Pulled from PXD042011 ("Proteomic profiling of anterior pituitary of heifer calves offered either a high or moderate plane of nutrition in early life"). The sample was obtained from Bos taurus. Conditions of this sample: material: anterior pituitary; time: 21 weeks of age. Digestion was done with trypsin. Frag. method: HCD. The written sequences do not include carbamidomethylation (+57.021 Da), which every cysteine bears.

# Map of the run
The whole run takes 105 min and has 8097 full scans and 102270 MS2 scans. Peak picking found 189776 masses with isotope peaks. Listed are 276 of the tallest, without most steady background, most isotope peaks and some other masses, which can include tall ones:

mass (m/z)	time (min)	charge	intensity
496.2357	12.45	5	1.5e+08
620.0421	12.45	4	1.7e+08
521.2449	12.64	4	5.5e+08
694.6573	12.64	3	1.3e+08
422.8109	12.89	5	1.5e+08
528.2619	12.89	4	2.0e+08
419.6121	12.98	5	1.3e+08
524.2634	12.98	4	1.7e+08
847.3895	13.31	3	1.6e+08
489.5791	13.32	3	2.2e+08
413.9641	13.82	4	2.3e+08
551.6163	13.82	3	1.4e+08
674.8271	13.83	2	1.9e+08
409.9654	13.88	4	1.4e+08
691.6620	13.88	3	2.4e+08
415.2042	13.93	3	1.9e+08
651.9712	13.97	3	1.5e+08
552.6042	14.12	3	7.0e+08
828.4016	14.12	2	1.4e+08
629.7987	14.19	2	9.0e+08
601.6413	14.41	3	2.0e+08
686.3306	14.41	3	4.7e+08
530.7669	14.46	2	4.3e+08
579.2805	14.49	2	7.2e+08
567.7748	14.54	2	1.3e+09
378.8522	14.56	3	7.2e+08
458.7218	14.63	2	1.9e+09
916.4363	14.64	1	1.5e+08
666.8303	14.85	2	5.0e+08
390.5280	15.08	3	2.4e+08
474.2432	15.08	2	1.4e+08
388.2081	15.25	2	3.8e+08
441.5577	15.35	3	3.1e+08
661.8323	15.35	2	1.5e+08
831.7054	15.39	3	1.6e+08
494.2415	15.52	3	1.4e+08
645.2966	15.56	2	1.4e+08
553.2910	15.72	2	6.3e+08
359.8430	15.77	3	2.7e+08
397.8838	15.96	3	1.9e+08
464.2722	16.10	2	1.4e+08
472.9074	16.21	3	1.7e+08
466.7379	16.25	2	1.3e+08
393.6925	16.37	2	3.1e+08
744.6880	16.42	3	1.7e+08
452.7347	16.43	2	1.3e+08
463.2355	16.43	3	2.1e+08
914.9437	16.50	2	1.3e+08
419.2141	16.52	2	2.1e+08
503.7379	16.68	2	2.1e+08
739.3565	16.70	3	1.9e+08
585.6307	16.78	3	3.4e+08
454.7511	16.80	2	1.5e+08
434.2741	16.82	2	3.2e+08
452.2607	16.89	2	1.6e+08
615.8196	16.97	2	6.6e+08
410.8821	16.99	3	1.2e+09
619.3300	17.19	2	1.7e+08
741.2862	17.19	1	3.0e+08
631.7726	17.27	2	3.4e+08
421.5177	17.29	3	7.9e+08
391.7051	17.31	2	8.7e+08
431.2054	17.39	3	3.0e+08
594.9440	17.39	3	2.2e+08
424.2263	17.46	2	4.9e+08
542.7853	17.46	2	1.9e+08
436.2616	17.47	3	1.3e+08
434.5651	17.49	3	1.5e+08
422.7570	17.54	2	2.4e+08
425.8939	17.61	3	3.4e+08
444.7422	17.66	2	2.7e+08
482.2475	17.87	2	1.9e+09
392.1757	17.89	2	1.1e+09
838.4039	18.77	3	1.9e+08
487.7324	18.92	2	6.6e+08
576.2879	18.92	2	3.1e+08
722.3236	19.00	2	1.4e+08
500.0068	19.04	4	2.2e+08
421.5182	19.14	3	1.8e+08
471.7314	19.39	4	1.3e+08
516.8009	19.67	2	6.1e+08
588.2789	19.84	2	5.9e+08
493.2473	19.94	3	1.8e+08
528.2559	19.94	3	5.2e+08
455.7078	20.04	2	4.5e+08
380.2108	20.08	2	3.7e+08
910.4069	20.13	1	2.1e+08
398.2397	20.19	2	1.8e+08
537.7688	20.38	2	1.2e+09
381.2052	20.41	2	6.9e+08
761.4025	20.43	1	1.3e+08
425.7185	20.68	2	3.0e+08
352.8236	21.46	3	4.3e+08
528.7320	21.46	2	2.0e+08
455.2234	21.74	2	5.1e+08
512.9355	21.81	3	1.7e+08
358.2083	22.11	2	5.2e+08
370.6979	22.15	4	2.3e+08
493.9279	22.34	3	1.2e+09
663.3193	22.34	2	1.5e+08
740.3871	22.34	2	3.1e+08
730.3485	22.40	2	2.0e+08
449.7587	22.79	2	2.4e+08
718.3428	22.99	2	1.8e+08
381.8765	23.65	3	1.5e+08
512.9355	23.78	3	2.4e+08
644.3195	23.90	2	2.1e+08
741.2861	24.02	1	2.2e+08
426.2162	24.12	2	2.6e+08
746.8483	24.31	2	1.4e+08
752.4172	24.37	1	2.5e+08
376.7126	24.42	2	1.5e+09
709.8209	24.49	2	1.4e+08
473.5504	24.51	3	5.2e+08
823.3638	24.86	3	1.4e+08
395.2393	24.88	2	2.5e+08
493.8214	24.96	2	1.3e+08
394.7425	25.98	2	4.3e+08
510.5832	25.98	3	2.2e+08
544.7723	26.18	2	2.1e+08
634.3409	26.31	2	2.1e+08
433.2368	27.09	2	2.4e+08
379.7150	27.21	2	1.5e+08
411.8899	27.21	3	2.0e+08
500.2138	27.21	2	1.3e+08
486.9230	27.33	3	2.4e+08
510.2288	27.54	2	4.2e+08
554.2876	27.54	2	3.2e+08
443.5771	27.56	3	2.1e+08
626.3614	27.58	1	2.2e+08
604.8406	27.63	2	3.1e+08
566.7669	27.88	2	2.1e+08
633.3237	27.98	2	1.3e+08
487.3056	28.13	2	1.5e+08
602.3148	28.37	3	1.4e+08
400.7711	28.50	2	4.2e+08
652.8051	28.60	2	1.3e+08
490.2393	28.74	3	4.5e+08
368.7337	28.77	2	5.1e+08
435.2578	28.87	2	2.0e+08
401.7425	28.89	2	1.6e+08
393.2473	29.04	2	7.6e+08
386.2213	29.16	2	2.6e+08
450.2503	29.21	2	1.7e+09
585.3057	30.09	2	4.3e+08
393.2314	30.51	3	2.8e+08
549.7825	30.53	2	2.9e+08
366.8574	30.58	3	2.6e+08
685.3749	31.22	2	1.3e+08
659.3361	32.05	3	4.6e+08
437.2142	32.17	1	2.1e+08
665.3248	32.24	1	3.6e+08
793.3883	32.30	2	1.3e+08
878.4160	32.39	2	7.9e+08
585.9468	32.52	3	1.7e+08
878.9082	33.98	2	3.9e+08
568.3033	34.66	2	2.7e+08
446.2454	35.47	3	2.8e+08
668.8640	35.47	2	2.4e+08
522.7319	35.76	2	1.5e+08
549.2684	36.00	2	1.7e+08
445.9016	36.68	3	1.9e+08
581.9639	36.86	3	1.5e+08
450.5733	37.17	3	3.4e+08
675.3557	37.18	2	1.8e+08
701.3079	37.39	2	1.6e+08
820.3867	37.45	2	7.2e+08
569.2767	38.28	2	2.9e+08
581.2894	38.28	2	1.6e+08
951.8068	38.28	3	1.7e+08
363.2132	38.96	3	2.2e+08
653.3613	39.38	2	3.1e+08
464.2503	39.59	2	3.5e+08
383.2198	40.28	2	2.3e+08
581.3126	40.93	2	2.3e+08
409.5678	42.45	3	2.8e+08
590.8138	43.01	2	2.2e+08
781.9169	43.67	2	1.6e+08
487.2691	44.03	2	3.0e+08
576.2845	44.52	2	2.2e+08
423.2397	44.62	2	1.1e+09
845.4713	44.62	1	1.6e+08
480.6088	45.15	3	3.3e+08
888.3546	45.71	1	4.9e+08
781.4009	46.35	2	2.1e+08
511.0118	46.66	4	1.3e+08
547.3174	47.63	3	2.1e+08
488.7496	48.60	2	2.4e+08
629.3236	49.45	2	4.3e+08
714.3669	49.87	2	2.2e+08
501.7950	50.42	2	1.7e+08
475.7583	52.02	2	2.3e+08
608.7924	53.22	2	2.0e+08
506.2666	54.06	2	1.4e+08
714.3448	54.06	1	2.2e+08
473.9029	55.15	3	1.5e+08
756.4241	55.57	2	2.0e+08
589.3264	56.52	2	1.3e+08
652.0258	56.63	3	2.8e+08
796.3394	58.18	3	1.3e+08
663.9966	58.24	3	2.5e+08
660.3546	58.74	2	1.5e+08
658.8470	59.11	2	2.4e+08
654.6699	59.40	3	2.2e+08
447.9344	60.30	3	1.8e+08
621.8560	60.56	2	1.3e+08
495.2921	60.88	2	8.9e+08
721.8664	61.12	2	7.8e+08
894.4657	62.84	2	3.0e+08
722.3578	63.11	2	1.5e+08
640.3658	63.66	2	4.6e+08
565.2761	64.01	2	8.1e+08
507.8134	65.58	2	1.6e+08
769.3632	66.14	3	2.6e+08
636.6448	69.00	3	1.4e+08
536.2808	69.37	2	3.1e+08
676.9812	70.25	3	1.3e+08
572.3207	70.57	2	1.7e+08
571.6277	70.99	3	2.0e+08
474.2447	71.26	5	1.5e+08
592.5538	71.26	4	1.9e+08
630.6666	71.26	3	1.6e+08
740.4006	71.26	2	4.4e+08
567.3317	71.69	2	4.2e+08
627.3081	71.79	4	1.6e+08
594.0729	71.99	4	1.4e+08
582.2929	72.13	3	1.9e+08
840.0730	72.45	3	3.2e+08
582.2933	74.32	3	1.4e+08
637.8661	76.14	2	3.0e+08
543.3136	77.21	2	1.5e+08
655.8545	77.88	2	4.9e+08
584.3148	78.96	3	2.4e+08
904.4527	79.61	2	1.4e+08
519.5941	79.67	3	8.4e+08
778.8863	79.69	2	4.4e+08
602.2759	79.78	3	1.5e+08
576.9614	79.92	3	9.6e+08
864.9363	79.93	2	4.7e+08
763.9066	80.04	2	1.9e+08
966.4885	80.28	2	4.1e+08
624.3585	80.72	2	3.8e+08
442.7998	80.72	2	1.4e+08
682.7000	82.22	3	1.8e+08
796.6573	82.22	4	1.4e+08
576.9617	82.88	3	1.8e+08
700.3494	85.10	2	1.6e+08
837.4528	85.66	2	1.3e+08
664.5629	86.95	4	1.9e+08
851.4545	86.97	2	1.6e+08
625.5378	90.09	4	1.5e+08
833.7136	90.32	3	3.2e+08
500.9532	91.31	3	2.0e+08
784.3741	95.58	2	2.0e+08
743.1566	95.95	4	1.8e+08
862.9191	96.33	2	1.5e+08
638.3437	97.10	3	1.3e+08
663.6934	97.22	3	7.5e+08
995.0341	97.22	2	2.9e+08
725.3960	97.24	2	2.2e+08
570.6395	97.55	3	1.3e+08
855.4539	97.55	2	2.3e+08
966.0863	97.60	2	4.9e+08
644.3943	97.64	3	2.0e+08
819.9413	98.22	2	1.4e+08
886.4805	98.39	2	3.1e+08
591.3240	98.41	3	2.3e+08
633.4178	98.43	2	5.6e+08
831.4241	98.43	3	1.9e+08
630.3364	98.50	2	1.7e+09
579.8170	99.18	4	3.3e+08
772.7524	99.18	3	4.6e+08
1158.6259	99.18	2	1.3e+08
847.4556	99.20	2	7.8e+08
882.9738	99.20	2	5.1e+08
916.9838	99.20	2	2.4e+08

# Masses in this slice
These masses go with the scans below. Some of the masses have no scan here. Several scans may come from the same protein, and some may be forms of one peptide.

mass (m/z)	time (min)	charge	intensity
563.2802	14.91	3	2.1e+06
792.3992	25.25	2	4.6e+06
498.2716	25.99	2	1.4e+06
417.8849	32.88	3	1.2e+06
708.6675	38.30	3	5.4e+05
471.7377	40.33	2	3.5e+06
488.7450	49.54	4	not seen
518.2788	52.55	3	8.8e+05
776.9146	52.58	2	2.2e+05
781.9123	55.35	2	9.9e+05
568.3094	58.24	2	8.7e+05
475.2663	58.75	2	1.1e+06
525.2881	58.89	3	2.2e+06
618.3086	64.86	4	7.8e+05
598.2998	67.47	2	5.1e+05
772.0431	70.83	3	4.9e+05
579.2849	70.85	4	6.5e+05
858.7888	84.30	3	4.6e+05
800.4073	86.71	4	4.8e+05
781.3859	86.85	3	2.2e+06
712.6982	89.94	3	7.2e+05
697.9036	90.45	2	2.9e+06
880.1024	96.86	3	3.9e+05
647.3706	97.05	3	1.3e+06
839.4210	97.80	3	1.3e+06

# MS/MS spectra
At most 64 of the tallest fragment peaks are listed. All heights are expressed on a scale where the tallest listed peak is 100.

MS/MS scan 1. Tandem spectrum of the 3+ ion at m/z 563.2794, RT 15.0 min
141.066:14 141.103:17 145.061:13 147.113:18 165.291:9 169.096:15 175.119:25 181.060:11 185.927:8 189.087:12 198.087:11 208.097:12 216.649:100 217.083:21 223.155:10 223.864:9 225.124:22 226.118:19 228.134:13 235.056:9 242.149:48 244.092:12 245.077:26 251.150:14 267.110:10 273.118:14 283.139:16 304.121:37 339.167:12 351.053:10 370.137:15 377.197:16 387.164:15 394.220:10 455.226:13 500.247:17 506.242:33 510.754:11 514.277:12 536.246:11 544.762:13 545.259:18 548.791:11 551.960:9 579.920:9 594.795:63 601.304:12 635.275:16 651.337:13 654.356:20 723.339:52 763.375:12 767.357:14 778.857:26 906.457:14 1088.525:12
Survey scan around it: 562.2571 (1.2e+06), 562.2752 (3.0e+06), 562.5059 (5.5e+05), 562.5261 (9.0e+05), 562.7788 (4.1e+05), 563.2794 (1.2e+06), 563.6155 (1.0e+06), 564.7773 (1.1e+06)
Possible identities:
1) SGQNLPAGGPASHQNPR: 99%
Interpreted peaks:
141.066 14 ?
141.103 17 ?
145.061 13 b2
147.113 18 ?
165.291 9 ?
169.096 15 ?
175.119 25 y1
181.060 11 ?
185.927 8 ?
189.087 12 ?
198.087 11 ?
208.097 12 ?
216.649 100 ?
217.083 21 ?
223.155 10 ?
223.864 9 ?
225.124 22 ?
226.118 19 internal PAG
228.134 13 ?
235.056 9 ?
242.149 48 ?
244.092 12 ?
245.077 26 ?
251.150 14 ?
267.110 10 ?
273.118 14 b3
283.139 16 internal PAGG
304.121 37 ?
339.167 12 ?
351.053 10 ?
370.137 15 b4-NH3
377.197 16 ?
387.164 15 b4
394.220 10 ?
455.226 13 ?
500.247 17 b5
506.242 33 ?
510.754 11 y10++
514.277 12 y4
536.246 11 ?
544.762 13 ?
545.259 18 ?
548.791 11 ?
551.960 9 ?
579.920 9 ?
594.795 63 y12++
601.304 12 ?
635.275 16 ?
651.337 13 y5
654.356 20 ?
723.339 52 ?
763.375 12 y15-H2O++
767.357 14 ?
778.857 26 ?
906.457 14 y8
1088.525 12 ?

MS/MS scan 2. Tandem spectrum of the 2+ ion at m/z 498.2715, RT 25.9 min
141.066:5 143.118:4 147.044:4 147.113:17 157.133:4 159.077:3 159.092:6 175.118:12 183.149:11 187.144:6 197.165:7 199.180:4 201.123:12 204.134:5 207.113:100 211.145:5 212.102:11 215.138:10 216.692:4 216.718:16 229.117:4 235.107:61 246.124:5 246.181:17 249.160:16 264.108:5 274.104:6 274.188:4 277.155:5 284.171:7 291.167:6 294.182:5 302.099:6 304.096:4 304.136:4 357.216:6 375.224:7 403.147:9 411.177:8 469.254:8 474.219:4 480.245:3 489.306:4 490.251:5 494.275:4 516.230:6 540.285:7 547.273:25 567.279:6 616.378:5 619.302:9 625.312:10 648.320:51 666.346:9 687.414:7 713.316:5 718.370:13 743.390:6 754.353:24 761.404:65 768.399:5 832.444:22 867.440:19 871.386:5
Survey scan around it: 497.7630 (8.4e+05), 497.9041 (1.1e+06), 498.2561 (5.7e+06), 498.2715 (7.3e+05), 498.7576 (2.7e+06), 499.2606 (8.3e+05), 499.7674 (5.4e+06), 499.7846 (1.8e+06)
Possible identities:
1) KLEMYGVR: 90%
Interpreted peaks:
141.066 5 ?
143.118 4 ?
147.044 4 ?
147.113 17 ?
157.133 4 ?
159.077 3 ?
159.092 6 ?
175.118 12 y1
183.149 11 ?
187.144 6 ?
197.165 7 ?
199.180 4 ?
201.123 12 ?
204.134 5 ?
207.113 100 ?
211.145 5 ?
212.102 11 ?
215.138 10 ?
216.692 4 ?
216.718 16 ?
229.117 4 ?
235.107 61 ?
246.124 5 ?
246.181 17 ?
249.160 16 ?
264.108 5 ?
274.104 6 ?
274.188 4 y2
277.155 5 ?
284.171 7 ?
291.167 6 ?
294.182 5 ?
302.099 6 ?
304.096 4 ?
304.136 4 ?
357.216 6 ?
375.224 7 ?
403.147 9 ?
411.177 8 ?
469.254 8 ?
474.219 4 ?
480.245 3 ?
489.306 4 ?
490.251 5 ?
494.275 4 y4
516.230 6 ?
540.285 7 ?
547.273 25 ?
567.279 6 ?
616.378 5 ?
619.302 9 ?
625.312 10 y5
648.320 51 ?
666.346 9 ?
687.414 7 ?
713.316 5 ?
718.370 13 ?
743.390 6 ?
754.353 24 y6
761.404 65 ?
768.399 5 ?
832.444 22 ?
867.440 19 y7
871.386 5 ?
Further peaks fit a co-eluting peptide: YALTGDEVK, 2+, precursor 498.26. Ions: 147.113: y1; 235.107: b2; 246.181: y2; 375.224: y3; 490.251: y4; 547.273: y5; 648.320: y6; 761.404: y7; 832.444: y8

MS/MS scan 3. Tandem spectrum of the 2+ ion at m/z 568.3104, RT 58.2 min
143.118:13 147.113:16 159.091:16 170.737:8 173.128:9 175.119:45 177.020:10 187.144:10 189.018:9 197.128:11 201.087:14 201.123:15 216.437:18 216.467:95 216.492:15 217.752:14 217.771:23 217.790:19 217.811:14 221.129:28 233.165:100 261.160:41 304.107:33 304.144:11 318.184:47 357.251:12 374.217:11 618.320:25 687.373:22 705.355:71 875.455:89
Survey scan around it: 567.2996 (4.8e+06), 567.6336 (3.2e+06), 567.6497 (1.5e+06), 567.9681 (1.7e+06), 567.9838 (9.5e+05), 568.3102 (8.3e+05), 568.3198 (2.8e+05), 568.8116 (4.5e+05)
Possible identities:
1) LFGLSSAAVDR: 98%
Interpreted peaks:
143.118 13 ?
147.113 16 ?
159.091 16 ?
170.737 8 ?
173.128 9 internal LS-CO
175.119 45 y1
177.020 10 ?
187.144 10 ?
189.018 9 ?
197.128 11 ?
201.087 14 ?
201.123 15 internal LS
216.437 18 ?
216.467 95 ?
216.492 15 ?
217.752 14 ?
217.771 23 ?
217.790 19 ?
217.811 14 ?
221.129 28 ?
233.165 100 a2
261.160 41 b2
304.107 33 ?
304.144 11 ?
318.184 47 b3
357.251 12 ?
374.217 11 ?
618.320 25 y6
687.373 22 ?
705.355 71 y7
875.455 89 y9

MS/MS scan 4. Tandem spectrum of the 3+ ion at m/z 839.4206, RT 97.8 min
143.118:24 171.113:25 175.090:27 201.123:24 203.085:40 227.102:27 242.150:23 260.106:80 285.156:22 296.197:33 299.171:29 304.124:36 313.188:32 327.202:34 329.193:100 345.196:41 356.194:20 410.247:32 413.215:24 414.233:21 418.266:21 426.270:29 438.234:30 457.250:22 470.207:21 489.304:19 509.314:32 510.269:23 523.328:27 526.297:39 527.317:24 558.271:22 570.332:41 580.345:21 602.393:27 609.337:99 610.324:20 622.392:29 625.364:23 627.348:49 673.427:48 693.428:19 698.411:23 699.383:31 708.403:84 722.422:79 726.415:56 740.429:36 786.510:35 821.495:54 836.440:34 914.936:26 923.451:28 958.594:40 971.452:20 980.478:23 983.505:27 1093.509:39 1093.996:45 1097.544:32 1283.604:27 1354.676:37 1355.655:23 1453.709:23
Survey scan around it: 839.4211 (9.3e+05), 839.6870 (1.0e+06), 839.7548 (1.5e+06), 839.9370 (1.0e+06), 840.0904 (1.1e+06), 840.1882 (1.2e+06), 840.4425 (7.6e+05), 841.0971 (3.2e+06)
Possible identities:
1) MAGLNAIQTYVAWNFHELQPGR: 99%
Interpreted peaks:
143.118 24 ?
171.113 25 ?
175.090 27 a2
201.123 24 ?
203.085 40 b2
227.102 27 ?
242.150 23 internal AGL
260.106 80 b3
285.156 22 internal GLN
296.197 33 ?
299.171 29 internal LNA
304.124 36 ?
313.188 32 internal AIQ
327.202 34 ?
329.193 100 y3
345.196 41 ?
356.194 20 internal AGLN
410.247 32 ?
413.215 24 ?
414.233 21 internal AIQT
418.266 21 ?
426.270 29 ?
438.234 30 ?
457.250 22 y4
470.207 21 b5-NH3
489.304 19 ?
509.314 32 ?
510.269 23 ?
523.328 27 ?
526.297 39 ?
527.317 24 ?
558.271 22 b6
570.332 41 y5
580.345 21 ?
602.393 27 ?
609.337 99 ?
610.324 20 ?
622.392 29 ?
625.364 23 ?
627.348 49 ?
673.427 48 ?
693.428 19 ?
698.411 23 ?
699.383 31 y6
708.403 84 ?
722.422 79 ?
726.415 56 ?
740.429 36 ?
786.510 35 ?
821.495 54 ?
836.440 34 y7
914.936 26 y15-NH3++
923.451 28 y15++
958.594 40 ?
971.452 20 ?
980.478 23 ?
983.505 27 y8
1093.509 39 ?
1093.996 45 ?
1097.544 32 y9
1283.604 27 y10
1354.676 37 y11
1355.655 23 ?
1453.709 23 y12
Further peaks fit a co-eluting peptide: NFTGRNDANPETHAFVTSPEIVTALAIAGTLK, 4+, precursor 839.69. Ions: 418.266: y4; 489.304: y5; 673.427: y7; 786.510: y8; 958.594: y10

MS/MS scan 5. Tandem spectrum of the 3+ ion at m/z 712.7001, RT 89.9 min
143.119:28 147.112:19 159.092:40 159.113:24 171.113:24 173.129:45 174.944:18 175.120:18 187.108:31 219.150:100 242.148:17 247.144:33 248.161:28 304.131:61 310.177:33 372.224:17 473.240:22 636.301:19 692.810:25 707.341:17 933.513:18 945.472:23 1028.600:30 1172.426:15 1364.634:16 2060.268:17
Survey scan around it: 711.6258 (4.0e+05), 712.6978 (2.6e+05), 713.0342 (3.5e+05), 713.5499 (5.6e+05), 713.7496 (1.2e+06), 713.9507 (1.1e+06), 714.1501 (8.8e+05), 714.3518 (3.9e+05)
Possible identities:
1) VFSEIDRMPQLLAYYYK: 90%
Interpreted peaks:
143.119 28 ?
147.112 19 y1
159.092 40 ?
159.113 24 ?
171.113 24 ?
173.129 45 ?
174.944 18 ?
175.120 18 ?
187.108 31 ?
219.150 100 a2
242.148 17 ?
247.144 33 b2
248.161 28 ?
304.131 61 ?
310.177 33 y2
372.224 17 ?
473.240 22 y3
636.301 19 y4
692.810 25 ?
707.341 17 y5
933.513 18 y7
945.472 23 y15++
1028.600 30 ?
1172.426 15 ?
1364.634 16 ?
2060.268 17 ?

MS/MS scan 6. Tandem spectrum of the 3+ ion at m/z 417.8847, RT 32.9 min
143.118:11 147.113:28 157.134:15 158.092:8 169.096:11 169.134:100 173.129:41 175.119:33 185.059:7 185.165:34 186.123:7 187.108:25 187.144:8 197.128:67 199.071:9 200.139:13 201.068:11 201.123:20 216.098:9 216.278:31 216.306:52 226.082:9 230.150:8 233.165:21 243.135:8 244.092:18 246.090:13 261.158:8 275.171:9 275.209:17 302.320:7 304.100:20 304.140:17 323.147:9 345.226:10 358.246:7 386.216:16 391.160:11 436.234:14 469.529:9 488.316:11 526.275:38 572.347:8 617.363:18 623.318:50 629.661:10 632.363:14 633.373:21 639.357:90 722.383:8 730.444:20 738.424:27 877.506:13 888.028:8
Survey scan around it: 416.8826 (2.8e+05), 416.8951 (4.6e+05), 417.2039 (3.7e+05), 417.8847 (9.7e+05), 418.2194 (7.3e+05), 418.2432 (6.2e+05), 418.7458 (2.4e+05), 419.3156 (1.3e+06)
Possible identities:
1) MNEFLENVKK: 90%
Interpreted peaks:
143.118 11 ?
147.113 28 y1
157.134 15 ?
158.092 8 ?
169.096 11 ?
169.134 100 ?
173.129 41 ?
175.119 33 ?
185.059 7 ?
185.165 34 ?
186.123 7 ?
187.108 25 ?
187.144 8 ?
197.128 67 ?
199.071 9 ?
200.139 13 ?
201.068 11 ?
201.123 20 ?
216.098 9 ?
216.278 31 ?
216.306 52 ?
226.082 9 ?
230.150 8 ?
233.165 21 ?
243.135 8 ?
244.092 18 ?
246.090 13 b2
261.158 8 ?
275.171 9 ?
275.209 17 y2
302.320 7 ?
304.100 20 ?
304.140 17 ?
323.147 9 ?
345.226 10 ?
358.246 7 ?
386.216 16 ?
391.160 11 ?
436.234 14 ?
469.529 9 ?
488.316 11 y4
526.275 38 ?
572.347 8 ?
617.363 18 y5
623.318 50 ?
629.661 10 ?
632.363 14 ?
633.373 21 ?
639.357 90 ?
722.383 8 ?
730.444 20 y6
738.424 27 ?
877.506 13 y7
888.028 8 ?

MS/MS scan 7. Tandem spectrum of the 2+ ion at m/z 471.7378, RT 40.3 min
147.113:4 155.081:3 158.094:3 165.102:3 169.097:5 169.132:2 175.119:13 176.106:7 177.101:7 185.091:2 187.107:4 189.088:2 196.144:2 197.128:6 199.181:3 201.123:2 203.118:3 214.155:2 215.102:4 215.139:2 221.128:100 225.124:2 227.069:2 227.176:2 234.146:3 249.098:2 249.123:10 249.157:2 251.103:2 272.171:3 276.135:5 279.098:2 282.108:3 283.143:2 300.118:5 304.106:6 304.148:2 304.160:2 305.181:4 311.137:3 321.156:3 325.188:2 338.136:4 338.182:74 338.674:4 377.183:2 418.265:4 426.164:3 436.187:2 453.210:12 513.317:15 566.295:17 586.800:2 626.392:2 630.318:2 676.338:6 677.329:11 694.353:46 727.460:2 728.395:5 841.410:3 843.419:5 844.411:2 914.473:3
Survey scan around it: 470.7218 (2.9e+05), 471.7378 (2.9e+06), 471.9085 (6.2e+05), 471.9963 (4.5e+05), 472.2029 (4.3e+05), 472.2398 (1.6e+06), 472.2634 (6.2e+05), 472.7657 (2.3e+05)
Possible identities:
1) TFQIDYR: 99%
Interpreted peaks:
147.113 4 ?
155.081 3 ?
158.094 3 y1-NH3
165.102 3 ?
169.097 5 ?
169.132 2 ?
175.119 13 y1
176.106 7 ?
177.101 7 ?
185.091 2 ?
187.107 4 ?
189.088 2 ?
196.144 2 ?
197.128 6 ?
199.181 3 ?
201.123 2 ?
203.118 3 ?
214.155 2 ?
215.102 4 ?
215.139 2 ?
221.128 100 a2
225.124 2 ?
227.069 2 ?
227.176 2 ?
234.146 3 ?
249.098 2 ?
249.123 10 b2
249.157 2 ?
251.103 2 internal DY-CO
272.171 3 ?
276.135 5 internal FQ
279.098 2 internal DY
282.108 3 ?
283.143 2 ?
300.118 5 ?
304.106 6 ?
304.148 2 ?
304.160 2 ?
305.181 4 ?
311.137 3 ?
321.156 3 y2-NH3
325.188 2 ?
338.136 4 ?
338.182 74 y2
338.674 4 y5-H2O++
377.183 2 b3
418.265 4 ?
426.164 3 ?
436.187 2 y3-NH3
453.210 12 y3
513.317 15 ?
566.295 17 y4
586.800 2 ?
626.392 2 ?
630.318 2 ?
676.338 6 y5-H2O
677.329 11 y5-NH3
694.353 46 y5
727.460 2 ?
728.395 5 ?
841.410 3 ?
843.419 5 ?
844.411 2 ?
914.473 3 ?

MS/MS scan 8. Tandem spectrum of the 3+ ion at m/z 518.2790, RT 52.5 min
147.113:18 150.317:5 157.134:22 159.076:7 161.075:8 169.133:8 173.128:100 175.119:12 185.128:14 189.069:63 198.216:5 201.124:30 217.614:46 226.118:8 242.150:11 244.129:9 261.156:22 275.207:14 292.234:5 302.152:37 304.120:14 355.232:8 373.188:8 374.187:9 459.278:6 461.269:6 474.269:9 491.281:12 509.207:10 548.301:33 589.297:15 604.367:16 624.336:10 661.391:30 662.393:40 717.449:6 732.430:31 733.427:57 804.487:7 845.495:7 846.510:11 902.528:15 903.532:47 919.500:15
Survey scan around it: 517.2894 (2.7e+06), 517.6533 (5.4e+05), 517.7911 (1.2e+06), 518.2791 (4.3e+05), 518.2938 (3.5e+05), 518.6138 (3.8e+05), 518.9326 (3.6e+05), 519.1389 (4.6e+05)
Possible identities:
1) SLTGFQDSILTDKK: 99%
Interpreted peaks:
147.113 18 y1
150.317 5 ?
157.134 22 ?
159.076 7 ?
161.075 8 ?
169.133 8 ?
173.128 100 a2
175.119 12 ?
185.128 14 ?
189.069 63 ?
198.216 5 ?
201.124 30 b2
217.614 46 ?
226.118 8 ?
242.150 11 ?
244.129 9 ?
261.156 22 ?
275.207 14 y2
292.234 5 ?
302.152 37 ?
304.120 14 ?
355.232 8 ?
373.188 8 ?
374.187 9 ?
459.278 6 ?
461.269 6 ?
474.269 9 ?
491.281 12 y4
509.207 10 ?
548.301 33 ?
589.297 15 ?
604.367 16 y5
624.336 10 ?
661.391 30 ?
662.393 40 ?
717.449 6 y6
732.430 31 ?
733.427 57 ?
804.487 7 y7
845.495 7 ?
846.510 11 ?
902.528 15 ?
903.532 47 ?
919.500 15 y8
Further peaks fit a co-eluting peptide: MGLALSSLNK, 2+, precursor 517.29. Ions: 189.069: b2; 261.156: y2; 302.152: b3; 373.188: b4; 461.269: y4; 548.301: y5; 661.391: y6; 902.528: y9

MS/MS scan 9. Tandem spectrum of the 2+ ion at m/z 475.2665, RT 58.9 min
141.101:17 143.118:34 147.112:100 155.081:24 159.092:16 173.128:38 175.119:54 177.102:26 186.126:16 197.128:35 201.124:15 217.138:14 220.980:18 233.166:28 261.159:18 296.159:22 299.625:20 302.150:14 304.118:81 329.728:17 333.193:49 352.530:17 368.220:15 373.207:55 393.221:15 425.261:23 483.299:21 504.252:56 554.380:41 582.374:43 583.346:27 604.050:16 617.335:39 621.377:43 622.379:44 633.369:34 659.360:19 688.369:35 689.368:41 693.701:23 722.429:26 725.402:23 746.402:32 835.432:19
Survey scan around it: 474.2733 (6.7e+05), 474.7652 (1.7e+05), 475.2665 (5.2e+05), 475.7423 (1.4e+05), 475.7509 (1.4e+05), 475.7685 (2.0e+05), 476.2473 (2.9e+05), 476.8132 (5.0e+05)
Possible identities:
1) IFALMPEK at M+1: 90%
2) [Gln->pyro-Glu]-QLAAHLWK: 5%
The fragments do not clearly separate these candidates.
Interpreted peaks, assuming the first:
141.101 17 ?
143.118 34 ?
147.112 100 y1
155.081 24 ?
159.092 16 ?
173.128 38 ?
175.119 54 ?
177.102 26 ?
186.126 16 ?
197.128 35 ?
201.124 15 ?
217.138 14 ?
220.980 18 ?
233.166 28 a2
261.159 18 b2
296.159 22 ?
299.625 20 ?
302.150 14 ?
304.118 81 ?
329.728 17 ?
333.193 49 ?
352.530 17 ?
368.220 15 ?
373.207 55 y3
393.221 15 ?
425.261 23 ?
483.299 21 ?
504.252 56 y4
554.380 41 ?
582.374 43 ?
583.346 27 ?
604.050 16 ?
617.335 39 y5
621.377 43 ?
622.379 44 ?
633.369 34 ?
659.360 19 ?
688.369 35 y6
689.368 41 y6 13C
693.701 23 ?
722.429 26 ?
725.402 23 ?
746.402 32 ?
835.432 19 y7

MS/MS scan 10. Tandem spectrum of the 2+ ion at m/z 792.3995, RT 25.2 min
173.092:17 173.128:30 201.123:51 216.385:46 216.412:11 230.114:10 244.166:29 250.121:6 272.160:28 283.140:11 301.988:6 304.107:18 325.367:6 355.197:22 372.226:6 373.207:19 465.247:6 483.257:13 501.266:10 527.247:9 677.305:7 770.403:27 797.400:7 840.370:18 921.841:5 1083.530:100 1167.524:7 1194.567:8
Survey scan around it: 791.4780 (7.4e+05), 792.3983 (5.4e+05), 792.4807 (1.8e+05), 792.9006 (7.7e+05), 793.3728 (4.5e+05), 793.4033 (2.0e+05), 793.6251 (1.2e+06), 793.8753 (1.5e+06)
Possible identities:
1) SLATQPSEPNSEVPK: 90%
Interpreted peaks:
173.092 17 internal AT
173.128 30 a2
201.123 51 b2
216.385 46 ?
216.412 11 ?
230.114 10 internal TQ
244.166 29 y2
250.121 6 ?
272.160 28 b3
283.140 11 ?
301.988 6 ?
304.107 18 ?
325.367 6 ?
355.197 22 b4-H2O
372.226 6 ?
373.207 19 b4
465.247 6 ?
483.257 13 b5-H2O
501.266 10 b5
527.247 9 internal PNSEV
677.305 7 ?
770.403 27 y7
797.400 7 ?
840.370 18 ?
921.841 5 ?
1083.530 100 y10
1167.524 7 ?
1194.567 8 y11-NH3

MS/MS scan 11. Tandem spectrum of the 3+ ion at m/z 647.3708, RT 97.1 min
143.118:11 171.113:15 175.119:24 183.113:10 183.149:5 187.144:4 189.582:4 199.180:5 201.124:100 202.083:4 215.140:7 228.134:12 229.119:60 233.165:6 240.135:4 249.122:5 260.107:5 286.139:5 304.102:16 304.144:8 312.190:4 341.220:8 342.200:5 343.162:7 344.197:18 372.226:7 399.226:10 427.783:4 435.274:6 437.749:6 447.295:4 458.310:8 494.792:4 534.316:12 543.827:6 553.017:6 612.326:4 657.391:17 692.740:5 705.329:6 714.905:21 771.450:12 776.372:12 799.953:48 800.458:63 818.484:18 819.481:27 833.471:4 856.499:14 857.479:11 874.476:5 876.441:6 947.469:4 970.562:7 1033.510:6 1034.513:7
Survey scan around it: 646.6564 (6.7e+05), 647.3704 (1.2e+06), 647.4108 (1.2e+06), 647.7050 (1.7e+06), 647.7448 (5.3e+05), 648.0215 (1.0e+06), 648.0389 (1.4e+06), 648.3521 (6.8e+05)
Possible identities:
1) DLIGIDNLVIPGREFIR: 99%
Interpreted peaks:
143.118 11 internal IG-CO
171.113 15 internal IG
175.119 24 y1
183.113 10 ?
183.149 5 ?
187.144 4 ?
189.582 4 ?
199.180 5 ?
201.124 100 a2
202.083 4 ?
215.140 7 ?
228.134 12 internal NL
229.119 60 b2
233.165 6 ?
240.135 4 ?
249.122 5 ?
260.107 5 ?
286.139 5 internal GID
304.102 16 ?
304.144 8 ?
312.190 4 ?
341.220 8 ?
342.200 5 b3
343.162 7 internal IDN
344.197 18 ?
372.226 7 ?
399.226 10 b4
427.783 4 ?
435.274 6 y3
437.749 6 y7++
447.295 4 ?
458.310 8 ?
494.792 4 ?
534.316 12 ?
543.827 6 y9++
553.017 6 ?
612.326 4 ?
657.391 17 y11++
692.740 5 ?
705.329 6 ?
714.905 21 y12++
771.450 12 y13++
776.372 12 ?
799.953 48 y14++
800.458 63 y14++ 13C
818.484 18 ?
819.481 27 ?
833.471 4 ?
856.499 14 y15++
857.479 11 ?
874.476 5 ?
876.441 6 ?
947.469 4 ?
970.562 7 ?
1033.510 6 ?
1034.513 7 ?

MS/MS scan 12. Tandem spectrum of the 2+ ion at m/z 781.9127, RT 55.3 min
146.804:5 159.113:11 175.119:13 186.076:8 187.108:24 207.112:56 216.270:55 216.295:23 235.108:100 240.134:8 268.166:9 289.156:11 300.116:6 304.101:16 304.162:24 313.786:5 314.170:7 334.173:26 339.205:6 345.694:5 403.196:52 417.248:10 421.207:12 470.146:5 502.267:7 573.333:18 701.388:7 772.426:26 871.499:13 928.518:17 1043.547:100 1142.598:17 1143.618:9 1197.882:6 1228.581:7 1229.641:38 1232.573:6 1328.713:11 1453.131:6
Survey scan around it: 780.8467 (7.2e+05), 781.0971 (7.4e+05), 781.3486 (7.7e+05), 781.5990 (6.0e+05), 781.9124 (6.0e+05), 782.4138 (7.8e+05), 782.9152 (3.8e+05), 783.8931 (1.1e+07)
Possible identities:
1) AYVSVN[Deamidated]GVAQGVLER: 99%
Interpreted peaks:
146.804 5 ?
159.113 11 internal VS-CO
175.119 13 y1
186.076 8 ?
187.108 24 internal VS
207.112 56 a2
216.270 55 ?
216.295 23 ?
235.108 100 b2
240.134 8 ?
268.166 9 ?
289.156 11 ?
300.116 6 ?
304.101 16 ?
304.162 24 y2
313.786 5 ?
314.170 7 ?
334.173 26 b3
339.205 6 ?
345.694 5 ?
403.196 52 b4-H2O
417.248 10 y3
421.207 12 b4
470.146 5 ?
502.267 7 b5-H2O
573.333 18 y5
701.388 7 y6
772.426 26 y7
871.499 13 y8
928.518 17 y9
1043.547 100 y10
1142.598 17 y11
1143.618 9 ?
1197.882 6 ?
1228.581 7 ?
1229.641 38 y12
1232.573 6 ?
1328.713 11 y13
1453.131 6 ?

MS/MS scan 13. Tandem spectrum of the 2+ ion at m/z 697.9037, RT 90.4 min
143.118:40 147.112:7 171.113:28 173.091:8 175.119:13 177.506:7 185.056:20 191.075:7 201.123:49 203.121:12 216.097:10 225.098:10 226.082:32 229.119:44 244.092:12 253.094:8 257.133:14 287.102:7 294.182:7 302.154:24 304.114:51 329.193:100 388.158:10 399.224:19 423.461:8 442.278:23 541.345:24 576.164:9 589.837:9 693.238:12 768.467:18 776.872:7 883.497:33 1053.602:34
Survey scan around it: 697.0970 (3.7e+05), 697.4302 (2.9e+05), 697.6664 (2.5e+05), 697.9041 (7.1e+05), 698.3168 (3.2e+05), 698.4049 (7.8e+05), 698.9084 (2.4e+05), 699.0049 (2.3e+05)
Against scan 11, the neutral mass is about 545.30 Da lighter. The peaks in common include that scan's b2, b4 and y1.
Possible identities:
1) DLIGIDNLVIPGR: 99%
Interpreted peaks:
143.118 40 internal IG-CO
147.112 7 ?
171.113 28 internal IG
173.091 8 ?
175.119 13 y1
177.506 7 ?
185.056 20 ?
191.075 7 ?
201.123 49 a2
203.121 12 ?
216.097 10 ?
225.098 10 ?
226.082 32 ?
229.119 44 b2
244.092 12 ?
253.094 8 ?
257.133 14 ?
287.102 7 ?
294.182 7 ?
302.154 24 ?
304.114 51 ?
329.193 100 y3
388.158 10 ?
399.224 19 b4
423.461 8 ?
442.278 23 y4
541.345 24 y5
576.164 9 ?
589.837 9 ?
693.238 12 ?
768.467 18 y7
776.872 7 ?
883.497 33 y8
1053.602 34 y10

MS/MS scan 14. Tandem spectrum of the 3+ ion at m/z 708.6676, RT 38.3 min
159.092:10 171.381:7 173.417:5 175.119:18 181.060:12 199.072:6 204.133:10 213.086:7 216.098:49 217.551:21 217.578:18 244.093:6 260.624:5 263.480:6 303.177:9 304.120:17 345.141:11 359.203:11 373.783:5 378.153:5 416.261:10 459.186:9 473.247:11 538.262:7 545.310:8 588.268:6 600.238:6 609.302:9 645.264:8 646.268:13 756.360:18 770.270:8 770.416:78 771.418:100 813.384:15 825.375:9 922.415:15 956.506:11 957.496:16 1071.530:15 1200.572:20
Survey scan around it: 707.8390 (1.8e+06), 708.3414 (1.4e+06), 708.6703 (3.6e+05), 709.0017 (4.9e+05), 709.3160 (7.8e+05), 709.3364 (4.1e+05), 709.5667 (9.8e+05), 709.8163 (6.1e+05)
Possible identities:
1) KIEYYLEEDQGPADNPSR: 90%
Interpreted peaks:
159.092 10 ?
171.381 7 ?
173.417 5 ?
175.119 18 y1
181.060 12 ?
199.072 6 ?
204.133 10 ?
213.086 7 ?
216.098 49 ?
217.551 21 ?
217.578 18 ?
244.093 6 ?
260.624 5 ?
263.480 6 ?
303.177 9 ?
304.120 17 ?
345.141 11 ?
359.203 11 y3
373.783 5 ?
378.153 5 ?
416.261 10 ?
459.186 9 ?
473.247 11 y4
538.262 7 ?
545.310 8 ?
588.268 6 y5
600.238 6 ?
609.302 9 ?
645.264 8 ?
646.268 13 ?
756.360 18 y7
770.270 8 ?
770.416 78 ?
771.418 100 ?
813.384 15 y8
825.375 9 ?
922.415 15 ?
956.506 11 ?
957.496 16 ?
1071.530 15 ?
1200.572 20 ?
Further peaks fit a co-eluting peptide: SQENWPQELQR, 2+, precursor 707.84. Ions: 216.098: b2; 303.177: y2; 345.141: b3; 416.261: y3; 459.186: b4; 645.264: b5; 770.416: y6

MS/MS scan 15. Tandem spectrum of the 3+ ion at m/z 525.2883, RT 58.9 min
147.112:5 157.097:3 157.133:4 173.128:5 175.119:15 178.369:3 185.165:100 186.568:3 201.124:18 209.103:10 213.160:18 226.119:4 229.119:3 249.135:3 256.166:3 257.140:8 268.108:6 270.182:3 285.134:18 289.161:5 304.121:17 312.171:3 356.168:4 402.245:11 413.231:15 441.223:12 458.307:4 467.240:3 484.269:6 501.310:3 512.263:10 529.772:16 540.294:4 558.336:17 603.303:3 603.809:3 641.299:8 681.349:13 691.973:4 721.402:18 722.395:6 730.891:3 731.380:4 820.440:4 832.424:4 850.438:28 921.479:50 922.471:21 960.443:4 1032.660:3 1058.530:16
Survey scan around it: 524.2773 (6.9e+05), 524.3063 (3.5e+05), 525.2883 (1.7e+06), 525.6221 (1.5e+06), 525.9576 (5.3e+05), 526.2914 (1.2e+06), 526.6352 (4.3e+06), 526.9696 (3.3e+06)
Possible identities:
1) LVGVFHAEYGVLNR: 99%
Interpreted peaks:
147.112 5 ?
157.097 3 internal VG
157.133 4 ?
173.128 5 ?
175.119 15 y1
178.369 3 ?
185.165 100 a2
186.568 3 ?
201.124 18 ?
209.103 10 internal HA
213.160 18 b2
226.119 4 ?
229.119 3 ?
249.135 3 ?
256.166 3 internal VGV
257.140 8 internal FH-CO
268.108 6 ?
270.182 3 b3
285.134 18 internal FH
289.161 5 y2
304.121 17 ?
312.171 3 ?
356.168 4 ?
402.245 11 y3
413.231 15 ?
441.223 12 internal GVFH
458.307 4 ?
467.240 3 ?
484.269 6 ?
501.310 3 y4
512.263 10 ?
529.772 16 y9++
540.294 4 ?
558.336 17 y5
603.303 3 y10++
603.809 3 y10++ 13C
641.299 8 ?
681.349 13 y12++
691.973 4 ?
721.402 18 y6
722.395 6 ?
730.891 3 y13++
731.380 4 ?
820.440 4 ?
832.424 4 y7-H2O
850.438 28 y7
921.479 50 y8
922.471 21 ?
960.443 4 ?
1032.660 3 ?
1058.530 16 y9

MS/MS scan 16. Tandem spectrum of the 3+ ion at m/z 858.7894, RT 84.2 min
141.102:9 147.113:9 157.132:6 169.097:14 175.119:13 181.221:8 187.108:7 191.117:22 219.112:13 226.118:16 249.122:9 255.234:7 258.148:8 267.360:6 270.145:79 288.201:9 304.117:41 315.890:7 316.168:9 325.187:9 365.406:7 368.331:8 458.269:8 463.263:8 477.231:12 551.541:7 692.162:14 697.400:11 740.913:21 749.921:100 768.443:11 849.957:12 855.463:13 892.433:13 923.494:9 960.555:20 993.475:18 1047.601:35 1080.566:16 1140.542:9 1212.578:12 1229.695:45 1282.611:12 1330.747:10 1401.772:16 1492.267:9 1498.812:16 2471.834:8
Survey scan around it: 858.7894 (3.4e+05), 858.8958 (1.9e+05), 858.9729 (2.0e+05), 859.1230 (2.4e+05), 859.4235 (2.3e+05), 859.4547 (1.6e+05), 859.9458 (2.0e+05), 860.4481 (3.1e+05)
Possible identities:
1) NRLEALASPQIVAAFTSQSIDQSK: 90%
Interpreted peaks:
141.102 9 ?
147.113 9 y1
157.132 6 ?
169.097 14 ?
175.119 13 ?
181.221 8 ?
187.108 7 ?
191.117 22 ?
219.112 13 ?
226.118 16 ?
249.122 9 ?
255.234 7 ?
258.148 8 ?
267.360 6 ?
270.145 79 ?
288.201 9 ?
304.117 41 ?
315.890 7 ?
316.168 9 ?
325.187 9 ?
365.406 7 ?
368.331 8 ?
458.269 8 ?
463.263 8 ?
477.231 12 y4
551.541 7 ?
692.162 14 ?
697.400 11 b6
740.913 21 ?
749.921 100 ?
768.443 11 b7
849.957 12 ?
855.463 13 b8
892.433 13 y8
923.494 9 ?
960.555 20 ?
993.475 18 y9
1047.601 35 ?
1080.566 16 b10
1140.542 9 y10
1212.578 12 ?
1229.695 45 ?
1282.611 12 y12
1330.747 10 ?
1401.772 16 ?
1492.267 9 ?
1498.812 16 ?
2471.834 8 ?

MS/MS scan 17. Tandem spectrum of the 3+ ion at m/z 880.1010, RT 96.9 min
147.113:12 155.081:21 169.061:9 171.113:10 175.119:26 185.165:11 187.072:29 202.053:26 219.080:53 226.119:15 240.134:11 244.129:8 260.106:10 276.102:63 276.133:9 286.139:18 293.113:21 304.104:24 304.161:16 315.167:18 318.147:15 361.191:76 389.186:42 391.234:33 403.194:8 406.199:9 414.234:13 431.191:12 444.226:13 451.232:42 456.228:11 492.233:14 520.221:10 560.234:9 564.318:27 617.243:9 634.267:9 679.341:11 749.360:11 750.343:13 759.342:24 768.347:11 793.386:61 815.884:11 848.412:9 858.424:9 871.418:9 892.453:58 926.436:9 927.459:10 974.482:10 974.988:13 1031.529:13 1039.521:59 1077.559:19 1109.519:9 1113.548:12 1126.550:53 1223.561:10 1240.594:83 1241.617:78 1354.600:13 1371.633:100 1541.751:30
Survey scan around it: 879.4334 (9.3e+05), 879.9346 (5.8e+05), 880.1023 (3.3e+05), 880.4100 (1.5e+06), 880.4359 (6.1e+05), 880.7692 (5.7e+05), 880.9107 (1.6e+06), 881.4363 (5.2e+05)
Possible identities:
1) EGVYELATFQMKPGGPALWGDPFK: 90%
Interpreted peaks:
147.113 12 y1
155.081 21 ?
169.061 9 b2-H2O
171.113 10 ?
175.119 26 ?
185.165 11 ?
187.072 29 b2
202.053 26 ?
219.080 53 ?
226.119 15 ?
240.134 11 ?
244.129 8 ?
260.106 10 ?
276.102 63 ?
276.133 9 ?
286.139 18 b3
293.113 21 ?
304.104 24 ?
304.161 16 ?
315.167 18 ?
318.147 15 ?
361.191 76 ?
389.186 42 ?
391.234 33 y3
403.194 8 ?
406.199 9 ?
414.234 13 ?
431.191 12 b4-H2O
444.226 13 ?
451.232 42 ?
456.228 11 ?
492.233 14 ?
520.221 10 ?
560.234 9 b5-H2O
564.318 27 ?
617.243 9 ?
634.267 9 ?
679.341 11 ?
749.360 11 y6
750.343 13 ?
759.342 24 ?
768.347 11 ?
793.386 61 ?
815.884 11 ?
848.412 9 ?
858.424 9 ?
871.418 9 ?
892.453 58 ?
926.436 9 ?
927.459 10 ?
974.482 10 y18++
974.988 13 y18++ 13C
1031.529 13 ?
1039.521 59 ?
1077.559 19 ?
1109.519 9 ?
1113.548 12 ?
1126.550 53 y11-H2O
1223.561 10 ?
1240.594 83 ?
1241.617 78 y12
1354.600 13 ?
1371.633 100 ?
1541.751 30 ?

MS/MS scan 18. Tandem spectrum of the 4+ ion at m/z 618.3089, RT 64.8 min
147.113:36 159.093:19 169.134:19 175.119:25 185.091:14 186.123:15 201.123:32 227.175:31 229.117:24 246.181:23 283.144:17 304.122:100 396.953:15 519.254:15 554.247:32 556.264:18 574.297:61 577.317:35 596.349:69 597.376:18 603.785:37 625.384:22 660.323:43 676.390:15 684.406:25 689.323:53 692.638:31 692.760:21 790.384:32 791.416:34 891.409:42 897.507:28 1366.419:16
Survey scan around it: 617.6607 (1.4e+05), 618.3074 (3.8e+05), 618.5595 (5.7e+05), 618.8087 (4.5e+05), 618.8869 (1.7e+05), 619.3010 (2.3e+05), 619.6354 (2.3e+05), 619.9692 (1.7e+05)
Possible identities:
1) RFHDHLGEDVLLFTTDGVNER: 90%
Interpreted peaks:
147.113 36 ?
159.093 19 ?
169.134 19 ?
175.119 25 y1
185.091 14 ?
186.123 15 ?
201.123 32 ?
227.175 31 ?
229.117 24 ?
246.181 23 ?
283.144 17 ?
304.122 100 ?
396.953 15 ?
519.254 15 ?
554.247 32 b9++
556.264 18 b4
574.297 61 y5
577.317 35 ?
596.349 69 ?
597.376 18 ?
603.785 37 b10++
625.384 22 ?
660.323 43 b11++
676.390 15 ?
684.406 25 ?
689.323 53 y6
692.638 31 ?
692.760 21 ?
790.384 32 y7
791.416 34 ?
891.409 42 y8
897.507 28 ?
1366.419 16 ?

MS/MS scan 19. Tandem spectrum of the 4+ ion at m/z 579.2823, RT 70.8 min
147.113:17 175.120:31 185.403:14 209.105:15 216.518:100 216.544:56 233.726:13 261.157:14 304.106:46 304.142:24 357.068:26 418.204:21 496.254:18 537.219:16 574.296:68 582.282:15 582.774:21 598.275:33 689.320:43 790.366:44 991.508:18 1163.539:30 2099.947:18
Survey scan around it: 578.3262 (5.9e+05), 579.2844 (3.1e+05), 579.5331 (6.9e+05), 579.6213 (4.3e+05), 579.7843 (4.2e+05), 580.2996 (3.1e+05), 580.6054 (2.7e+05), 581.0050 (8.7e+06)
Compared with scan 18, the neutral mass is about 156.11 Da lighter. The peaks in common include that scan's y1, y5, y6 and y7. Shifted by that mass, divided by the ion's charge: scan 18's b11++ to 582.282 (b10++ here).
Possible identities:
1) FHDHLGEDVLLFTTDGVNER: 90%
Interpreted peaks:
147.113 17 ?
175.120 31 y1
185.403 14 ?
209.105 15 ?
216.518 100 ?
216.544 56 ?
233.726 13 ?
261.157 14 ?
304.106 46 ?
304.142 24 ?
357.068 26 ?
418.204 21 y3
496.254 18 ?
537.219 16 b4
574.296 68 y5
582.282 15 b10++
582.774 21 ?
598.275 33 ?
689.320 43 y6
790.366 44 y7
991.508 18 ?
1163.539 30 b10
2099.947 18 ?

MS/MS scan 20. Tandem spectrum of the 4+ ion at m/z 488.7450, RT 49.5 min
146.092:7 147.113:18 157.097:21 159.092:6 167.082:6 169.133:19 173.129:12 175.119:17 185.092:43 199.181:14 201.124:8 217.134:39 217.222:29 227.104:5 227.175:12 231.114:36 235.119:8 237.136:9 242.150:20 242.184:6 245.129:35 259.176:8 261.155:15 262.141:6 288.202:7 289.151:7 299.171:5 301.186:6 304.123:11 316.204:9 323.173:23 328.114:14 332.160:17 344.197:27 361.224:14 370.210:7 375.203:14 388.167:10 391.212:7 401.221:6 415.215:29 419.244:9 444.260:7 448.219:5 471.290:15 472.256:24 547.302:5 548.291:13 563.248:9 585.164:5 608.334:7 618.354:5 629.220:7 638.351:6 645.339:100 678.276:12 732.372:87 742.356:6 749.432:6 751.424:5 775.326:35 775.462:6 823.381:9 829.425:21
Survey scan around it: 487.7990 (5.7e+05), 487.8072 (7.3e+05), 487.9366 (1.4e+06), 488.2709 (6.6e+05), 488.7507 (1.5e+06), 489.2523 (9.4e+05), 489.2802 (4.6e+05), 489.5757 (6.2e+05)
Possible identities:
1) IKPHLMSQELPDDWDK: 90%
Interpreted peaks:
146.092 7 ?
147.113 18 y1
157.097 21 ?
159.092 6 Imm-W
167.082 6 ?
169.133 19 ?
173.129 12 ?
175.119 17 ?
185.092 43 ?
199.181 14 ?
201.124 8 ?
217.134 39 ?
217.222 29 ?
227.104 5 ?
227.175 12 ?
231.114 36 ?
235.119 8 ?
237.136 9 ?
242.150 20 ?
242.184 6 b2
245.129 35 ?
259.176 8 ?
261.155 15 ?
262.141 6 y2
288.202 7 ?
289.151 7 ?
299.171 5 ?
301.186 6 ?
304.123 11 ?
316.204 9 ?
323.173 23 ?
328.114 14 ?
332.160 17 ?
344.197 27 ?
361.224 14 ?
370.210 7 ?
375.203 14 ?
388.167 10 y6++
391.212 7 ?
401.221 6 ?
415.215 29 ?
419.244 9 ?
444.260 7 ?
448.219 5 y3
471.290 15 ?
472.256 24 ?
547.302 5 ?
548.291 13 ?
563.248 9 y4
585.164 5 ?
608.334 7 ?
618.354 5 ?
629.220 7 ?
638.351 6 ?
645.339 100 ?
678.276 12 y5
732.372 87 ?
742.356 6 ?
749.432 6 ?
751.424 5 ?
775.326 35 y6
775.462 6 ?
823.381 9 ?
829.425 21 ?
Further peaks fit a co-eluting peptide: FPSPEMIR, 2+, precursor 488.75. Ions: 175.119: y1; 245.129: b2; 288.202: y2; 332.160: b3; 419.244: y3; 645.339: y5; 732.372: y6; 829.425: y7

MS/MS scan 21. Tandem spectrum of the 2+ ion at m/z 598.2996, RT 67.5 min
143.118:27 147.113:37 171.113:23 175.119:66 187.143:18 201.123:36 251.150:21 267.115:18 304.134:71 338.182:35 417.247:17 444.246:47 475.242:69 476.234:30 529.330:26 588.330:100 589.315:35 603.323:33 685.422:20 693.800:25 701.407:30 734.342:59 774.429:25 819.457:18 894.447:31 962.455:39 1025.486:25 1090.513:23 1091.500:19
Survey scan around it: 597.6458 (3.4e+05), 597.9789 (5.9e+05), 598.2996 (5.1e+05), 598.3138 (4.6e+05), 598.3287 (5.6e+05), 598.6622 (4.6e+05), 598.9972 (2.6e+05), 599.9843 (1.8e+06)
Possible identities:
1) GLMYQWIER: 99%
Interpreted peaks:
143.118 27 a2
147.113 37 ?
171.113 23 b2
175.119 66 y1
187.143 18 ?
201.123 36 ?
251.150 21 ?
267.115 18 ?
304.134 71 ?
338.182 35 ?
417.247 17 y3
444.246 47 ?
475.242 69 ?
476.234 30 ?
529.330 26 ?
588.330 100 ?
589.315 35 ?
603.323 33 y4
685.422 20 ?
693.800 25 ?
701.407 30 ?
734.342 59 ?
774.429 25 ?
819.457 18 ?
894.447 31 y6
962.455 39 ?
1025.486 25 y7
1090.513 23 ?
1091.500 19 ?

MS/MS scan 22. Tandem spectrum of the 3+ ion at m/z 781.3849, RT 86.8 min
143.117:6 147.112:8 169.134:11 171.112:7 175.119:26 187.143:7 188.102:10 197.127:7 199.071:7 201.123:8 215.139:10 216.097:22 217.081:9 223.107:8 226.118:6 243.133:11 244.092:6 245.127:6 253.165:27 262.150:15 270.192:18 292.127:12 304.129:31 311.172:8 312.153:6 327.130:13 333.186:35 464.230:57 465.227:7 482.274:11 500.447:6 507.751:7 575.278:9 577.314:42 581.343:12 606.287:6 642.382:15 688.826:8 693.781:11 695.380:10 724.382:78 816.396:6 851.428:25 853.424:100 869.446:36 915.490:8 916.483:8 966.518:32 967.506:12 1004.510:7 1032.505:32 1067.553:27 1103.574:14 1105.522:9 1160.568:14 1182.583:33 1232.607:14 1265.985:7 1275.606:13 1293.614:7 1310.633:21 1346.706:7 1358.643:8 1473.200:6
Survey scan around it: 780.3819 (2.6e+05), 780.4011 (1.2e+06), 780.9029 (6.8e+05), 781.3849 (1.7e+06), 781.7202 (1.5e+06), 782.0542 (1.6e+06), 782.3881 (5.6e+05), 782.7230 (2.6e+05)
Possible identities:
1) LRPDVNSSYQDTLEFLMASR: 99%
Interpreted peaks:
143.117 6 ?
147.112 8 ?
169.134 11 ?
171.112 7 ?
175.119 26 y1
187.143 7 internal TL-CO
188.102 10 ?
197.127 7 internal TL-H2O
199.071 7 internal DT-H2O
201.123 8 ?
215.139 10 internal TL
216.097 22 internal QD-CO
217.081 9 internal DT
223.107 8 ?
226.118 6 ?
243.133 11 internal LE
244.092 6 internal QD
245.127 6 y2-NH3
253.165 27 b2-NH3
262.150 15 y2
270.192 18 b2
292.127 12 internal YQ
304.129 31 ?
311.172 8 ?
312.153 6 internal PDV
327.130 13 ?
333.186 35 y3
464.230 57 y4
465.227 7 ?
482.274 11 b4
500.447 6 ?
507.751 7 b9-H2O++
575.278 9 ?
577.314 42 y5
581.343 12 b5
606.287 6 ?
642.382 15 ?
688.826 8 b12++
693.781 11 ?
695.380 10 b6
724.382 78 y6
816.396 6 ?
851.428 25 b8-H2O
853.424 100 y7
869.446 36 b8
915.490 8 ?
916.483 8 ?
966.518 32 y8
967.506 12 ?
1004.510 7 a9
1032.505 32 b9
1067.553 27 y9
1103.574 14 ?
1105.522 9 ?
1160.568 14 b10
1182.583 33 y10
1232.607 14 ?
1265.985 7 ?
1275.606 13 b11
1293.614 7 y11-NH3
1310.633 21 y11
1346.706 7 ?
1358.643 8 b12-H2O
1473.200 6 ?

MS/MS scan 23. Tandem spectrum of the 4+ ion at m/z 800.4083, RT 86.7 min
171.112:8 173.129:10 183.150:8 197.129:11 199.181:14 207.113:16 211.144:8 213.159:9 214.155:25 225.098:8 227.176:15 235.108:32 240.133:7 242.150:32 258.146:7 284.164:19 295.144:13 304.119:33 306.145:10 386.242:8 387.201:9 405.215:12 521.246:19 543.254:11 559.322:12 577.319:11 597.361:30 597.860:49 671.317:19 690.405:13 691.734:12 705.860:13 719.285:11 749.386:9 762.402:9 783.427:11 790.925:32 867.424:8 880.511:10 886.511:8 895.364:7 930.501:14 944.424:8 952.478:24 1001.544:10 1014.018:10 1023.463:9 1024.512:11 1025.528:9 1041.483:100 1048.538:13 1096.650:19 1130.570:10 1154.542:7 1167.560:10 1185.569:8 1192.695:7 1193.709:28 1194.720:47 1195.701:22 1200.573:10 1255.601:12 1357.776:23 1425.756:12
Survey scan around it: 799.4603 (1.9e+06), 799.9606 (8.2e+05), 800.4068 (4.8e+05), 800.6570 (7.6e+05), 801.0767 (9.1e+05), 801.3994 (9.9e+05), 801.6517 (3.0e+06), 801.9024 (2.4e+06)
Possible identities:
1) SHQDNHPLASLPLLGYSLTIPSESEDIHK: 90%
Interpreted peaks:
171.112 8 ?
173.129 10 ?
183.150 8 ?
197.129 11 ?
199.181 14 ?
207.113 16 ?
211.144 8 ?
213.159 9 ?
214.155 25 ?
225.098 8 b2
227.176 15 ?
235.108 32 ?
240.133 7 ?
242.150 32 ?
258.146 7 ?
284.164 19 ?
295.144 13 ?
304.119 33 ?
306.145 10 ?
386.242 8 ?
387.201 9 ?
405.215 12 ?
521.246 19 y9++
543.254 11 ?
559.322 12 ?
577.319 11 ?
597.361 30 ?
597.860 49 ?
671.317 19 ?
690.405 13 ?
691.734 12 ?
705.860 13 b13++
719.285 11 b6
749.386 9 ?
762.402 9 b14++
783.427 11 ?
790.925 32 ?
867.424 8 ?
880.511 10 ?
886.511 8 ?
895.364 7 ?
930.501 14 ?
944.424 8 y8
952.478 24 ?
1001.544 10 ?
1014.018 10 b19-H2O++
1023.463 9 ?
1024.512 11 ?
1025.528 9 ?
1041.483 100 y9
1048.538 13 ?
1096.650 19 ?
1130.570 10 ?
1154.542 7 ?
1167.560 10 ?
1185.569 8 ?
1192.695 7 ?
1193.709 28 ?
1194.720 47 ?
1195.701 22 ?
1200.573 10 b11
1255.601 12 ?
1357.776 23 ?
1425.756 12 ?

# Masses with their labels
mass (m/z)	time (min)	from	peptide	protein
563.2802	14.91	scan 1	SGQNLPAGGPASHQNPR	CEP41
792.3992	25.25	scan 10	SLATQPSEPNSEVPK	FARP1
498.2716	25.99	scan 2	KLEMYGVR	FARP1
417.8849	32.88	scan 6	MNEFLENVKK	NIPSNAP3A
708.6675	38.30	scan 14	KIEYYLEEDQGPADNPSR	CEP41
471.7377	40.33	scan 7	TFQIDYR	GLB1
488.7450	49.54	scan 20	IKPHLMSQELPDDWDK	P4HB
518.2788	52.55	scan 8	SLTGFQDSILTDKK	COG7
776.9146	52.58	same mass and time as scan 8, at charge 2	SLTGFQDSILTDKK	COG7
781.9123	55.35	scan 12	AYVSVN[Deamidated]GVAQGVLER	a variant or close relative of GLB1
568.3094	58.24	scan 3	LFGLSSAAVDR	COG7
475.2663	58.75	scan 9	IFALMPEK at M+1	-
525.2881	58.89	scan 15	LVGVFHAEYGVLNR	NIPSNAP3A
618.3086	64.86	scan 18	RFHDHLGEDVLLFTTDGVNER	GLB1
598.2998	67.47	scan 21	GLMYQWIER	NT5DC2
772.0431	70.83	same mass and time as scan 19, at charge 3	FHDHLGEDVLLFTTDGVNER	GLB1
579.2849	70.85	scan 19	FHDHLGEDVLLFTTDGVNER	GLB1
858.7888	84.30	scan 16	NRLEALASPQIVAAFTSQSIDQSK	COG7
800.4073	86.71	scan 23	SHQDNHPLASLPLLGYSLTIPSESEDIHK	FARP1
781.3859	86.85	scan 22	LRPDVNSSYQDTLEFLMASR	FARP1
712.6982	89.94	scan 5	VFSEIDRMPQLLAYYYK	COG7
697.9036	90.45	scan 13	DLIGIDNLVIPGR	FARP1
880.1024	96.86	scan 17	EGVYELATFQMKPGGPALWGDPFK	NIPSNAP3A
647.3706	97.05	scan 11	DLIGIDNLVIPGREFIR	a variant or close relative of FARP1
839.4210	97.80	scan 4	MAGLNAIQTYVAWNFHELQPGR	GLB1

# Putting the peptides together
- Scans 1 and 14: 2 peptides of Centrosomal protein of 41 kDa (CEP41, F1MUG2). These scans cover residues 309-326 and 344-360 of its 373 residues.
- Scans 2, 10, 11, 13, 22 and 23: 6 peptides of FERM, ARHGEF and pleckstrin domain-containing protein 1 (FARP1, A0ABI0P3S2) or of its close relatives.
- Scans 3, 5, 8 and 16: 4 peptides of Conserved oligomeric Golgi complex subunit 7 (COG7, A2VDR8). These scans cover residues 182-205, 210-226, 398-408 and 509-522 of its 770 residues.
- Scans 4, 7, 12, 18 and 19: 5 peptides of Beta-galactosidase (GLB1, Q58D55) or of its close relatives.
- Scans 6, 15 and 17: 3 peptides of Nipsnap homolog 3A (NIPSNAP3A, G3X6L8). These scans cover residues 49-58, 143-166 and 180-193 of its 247 residues.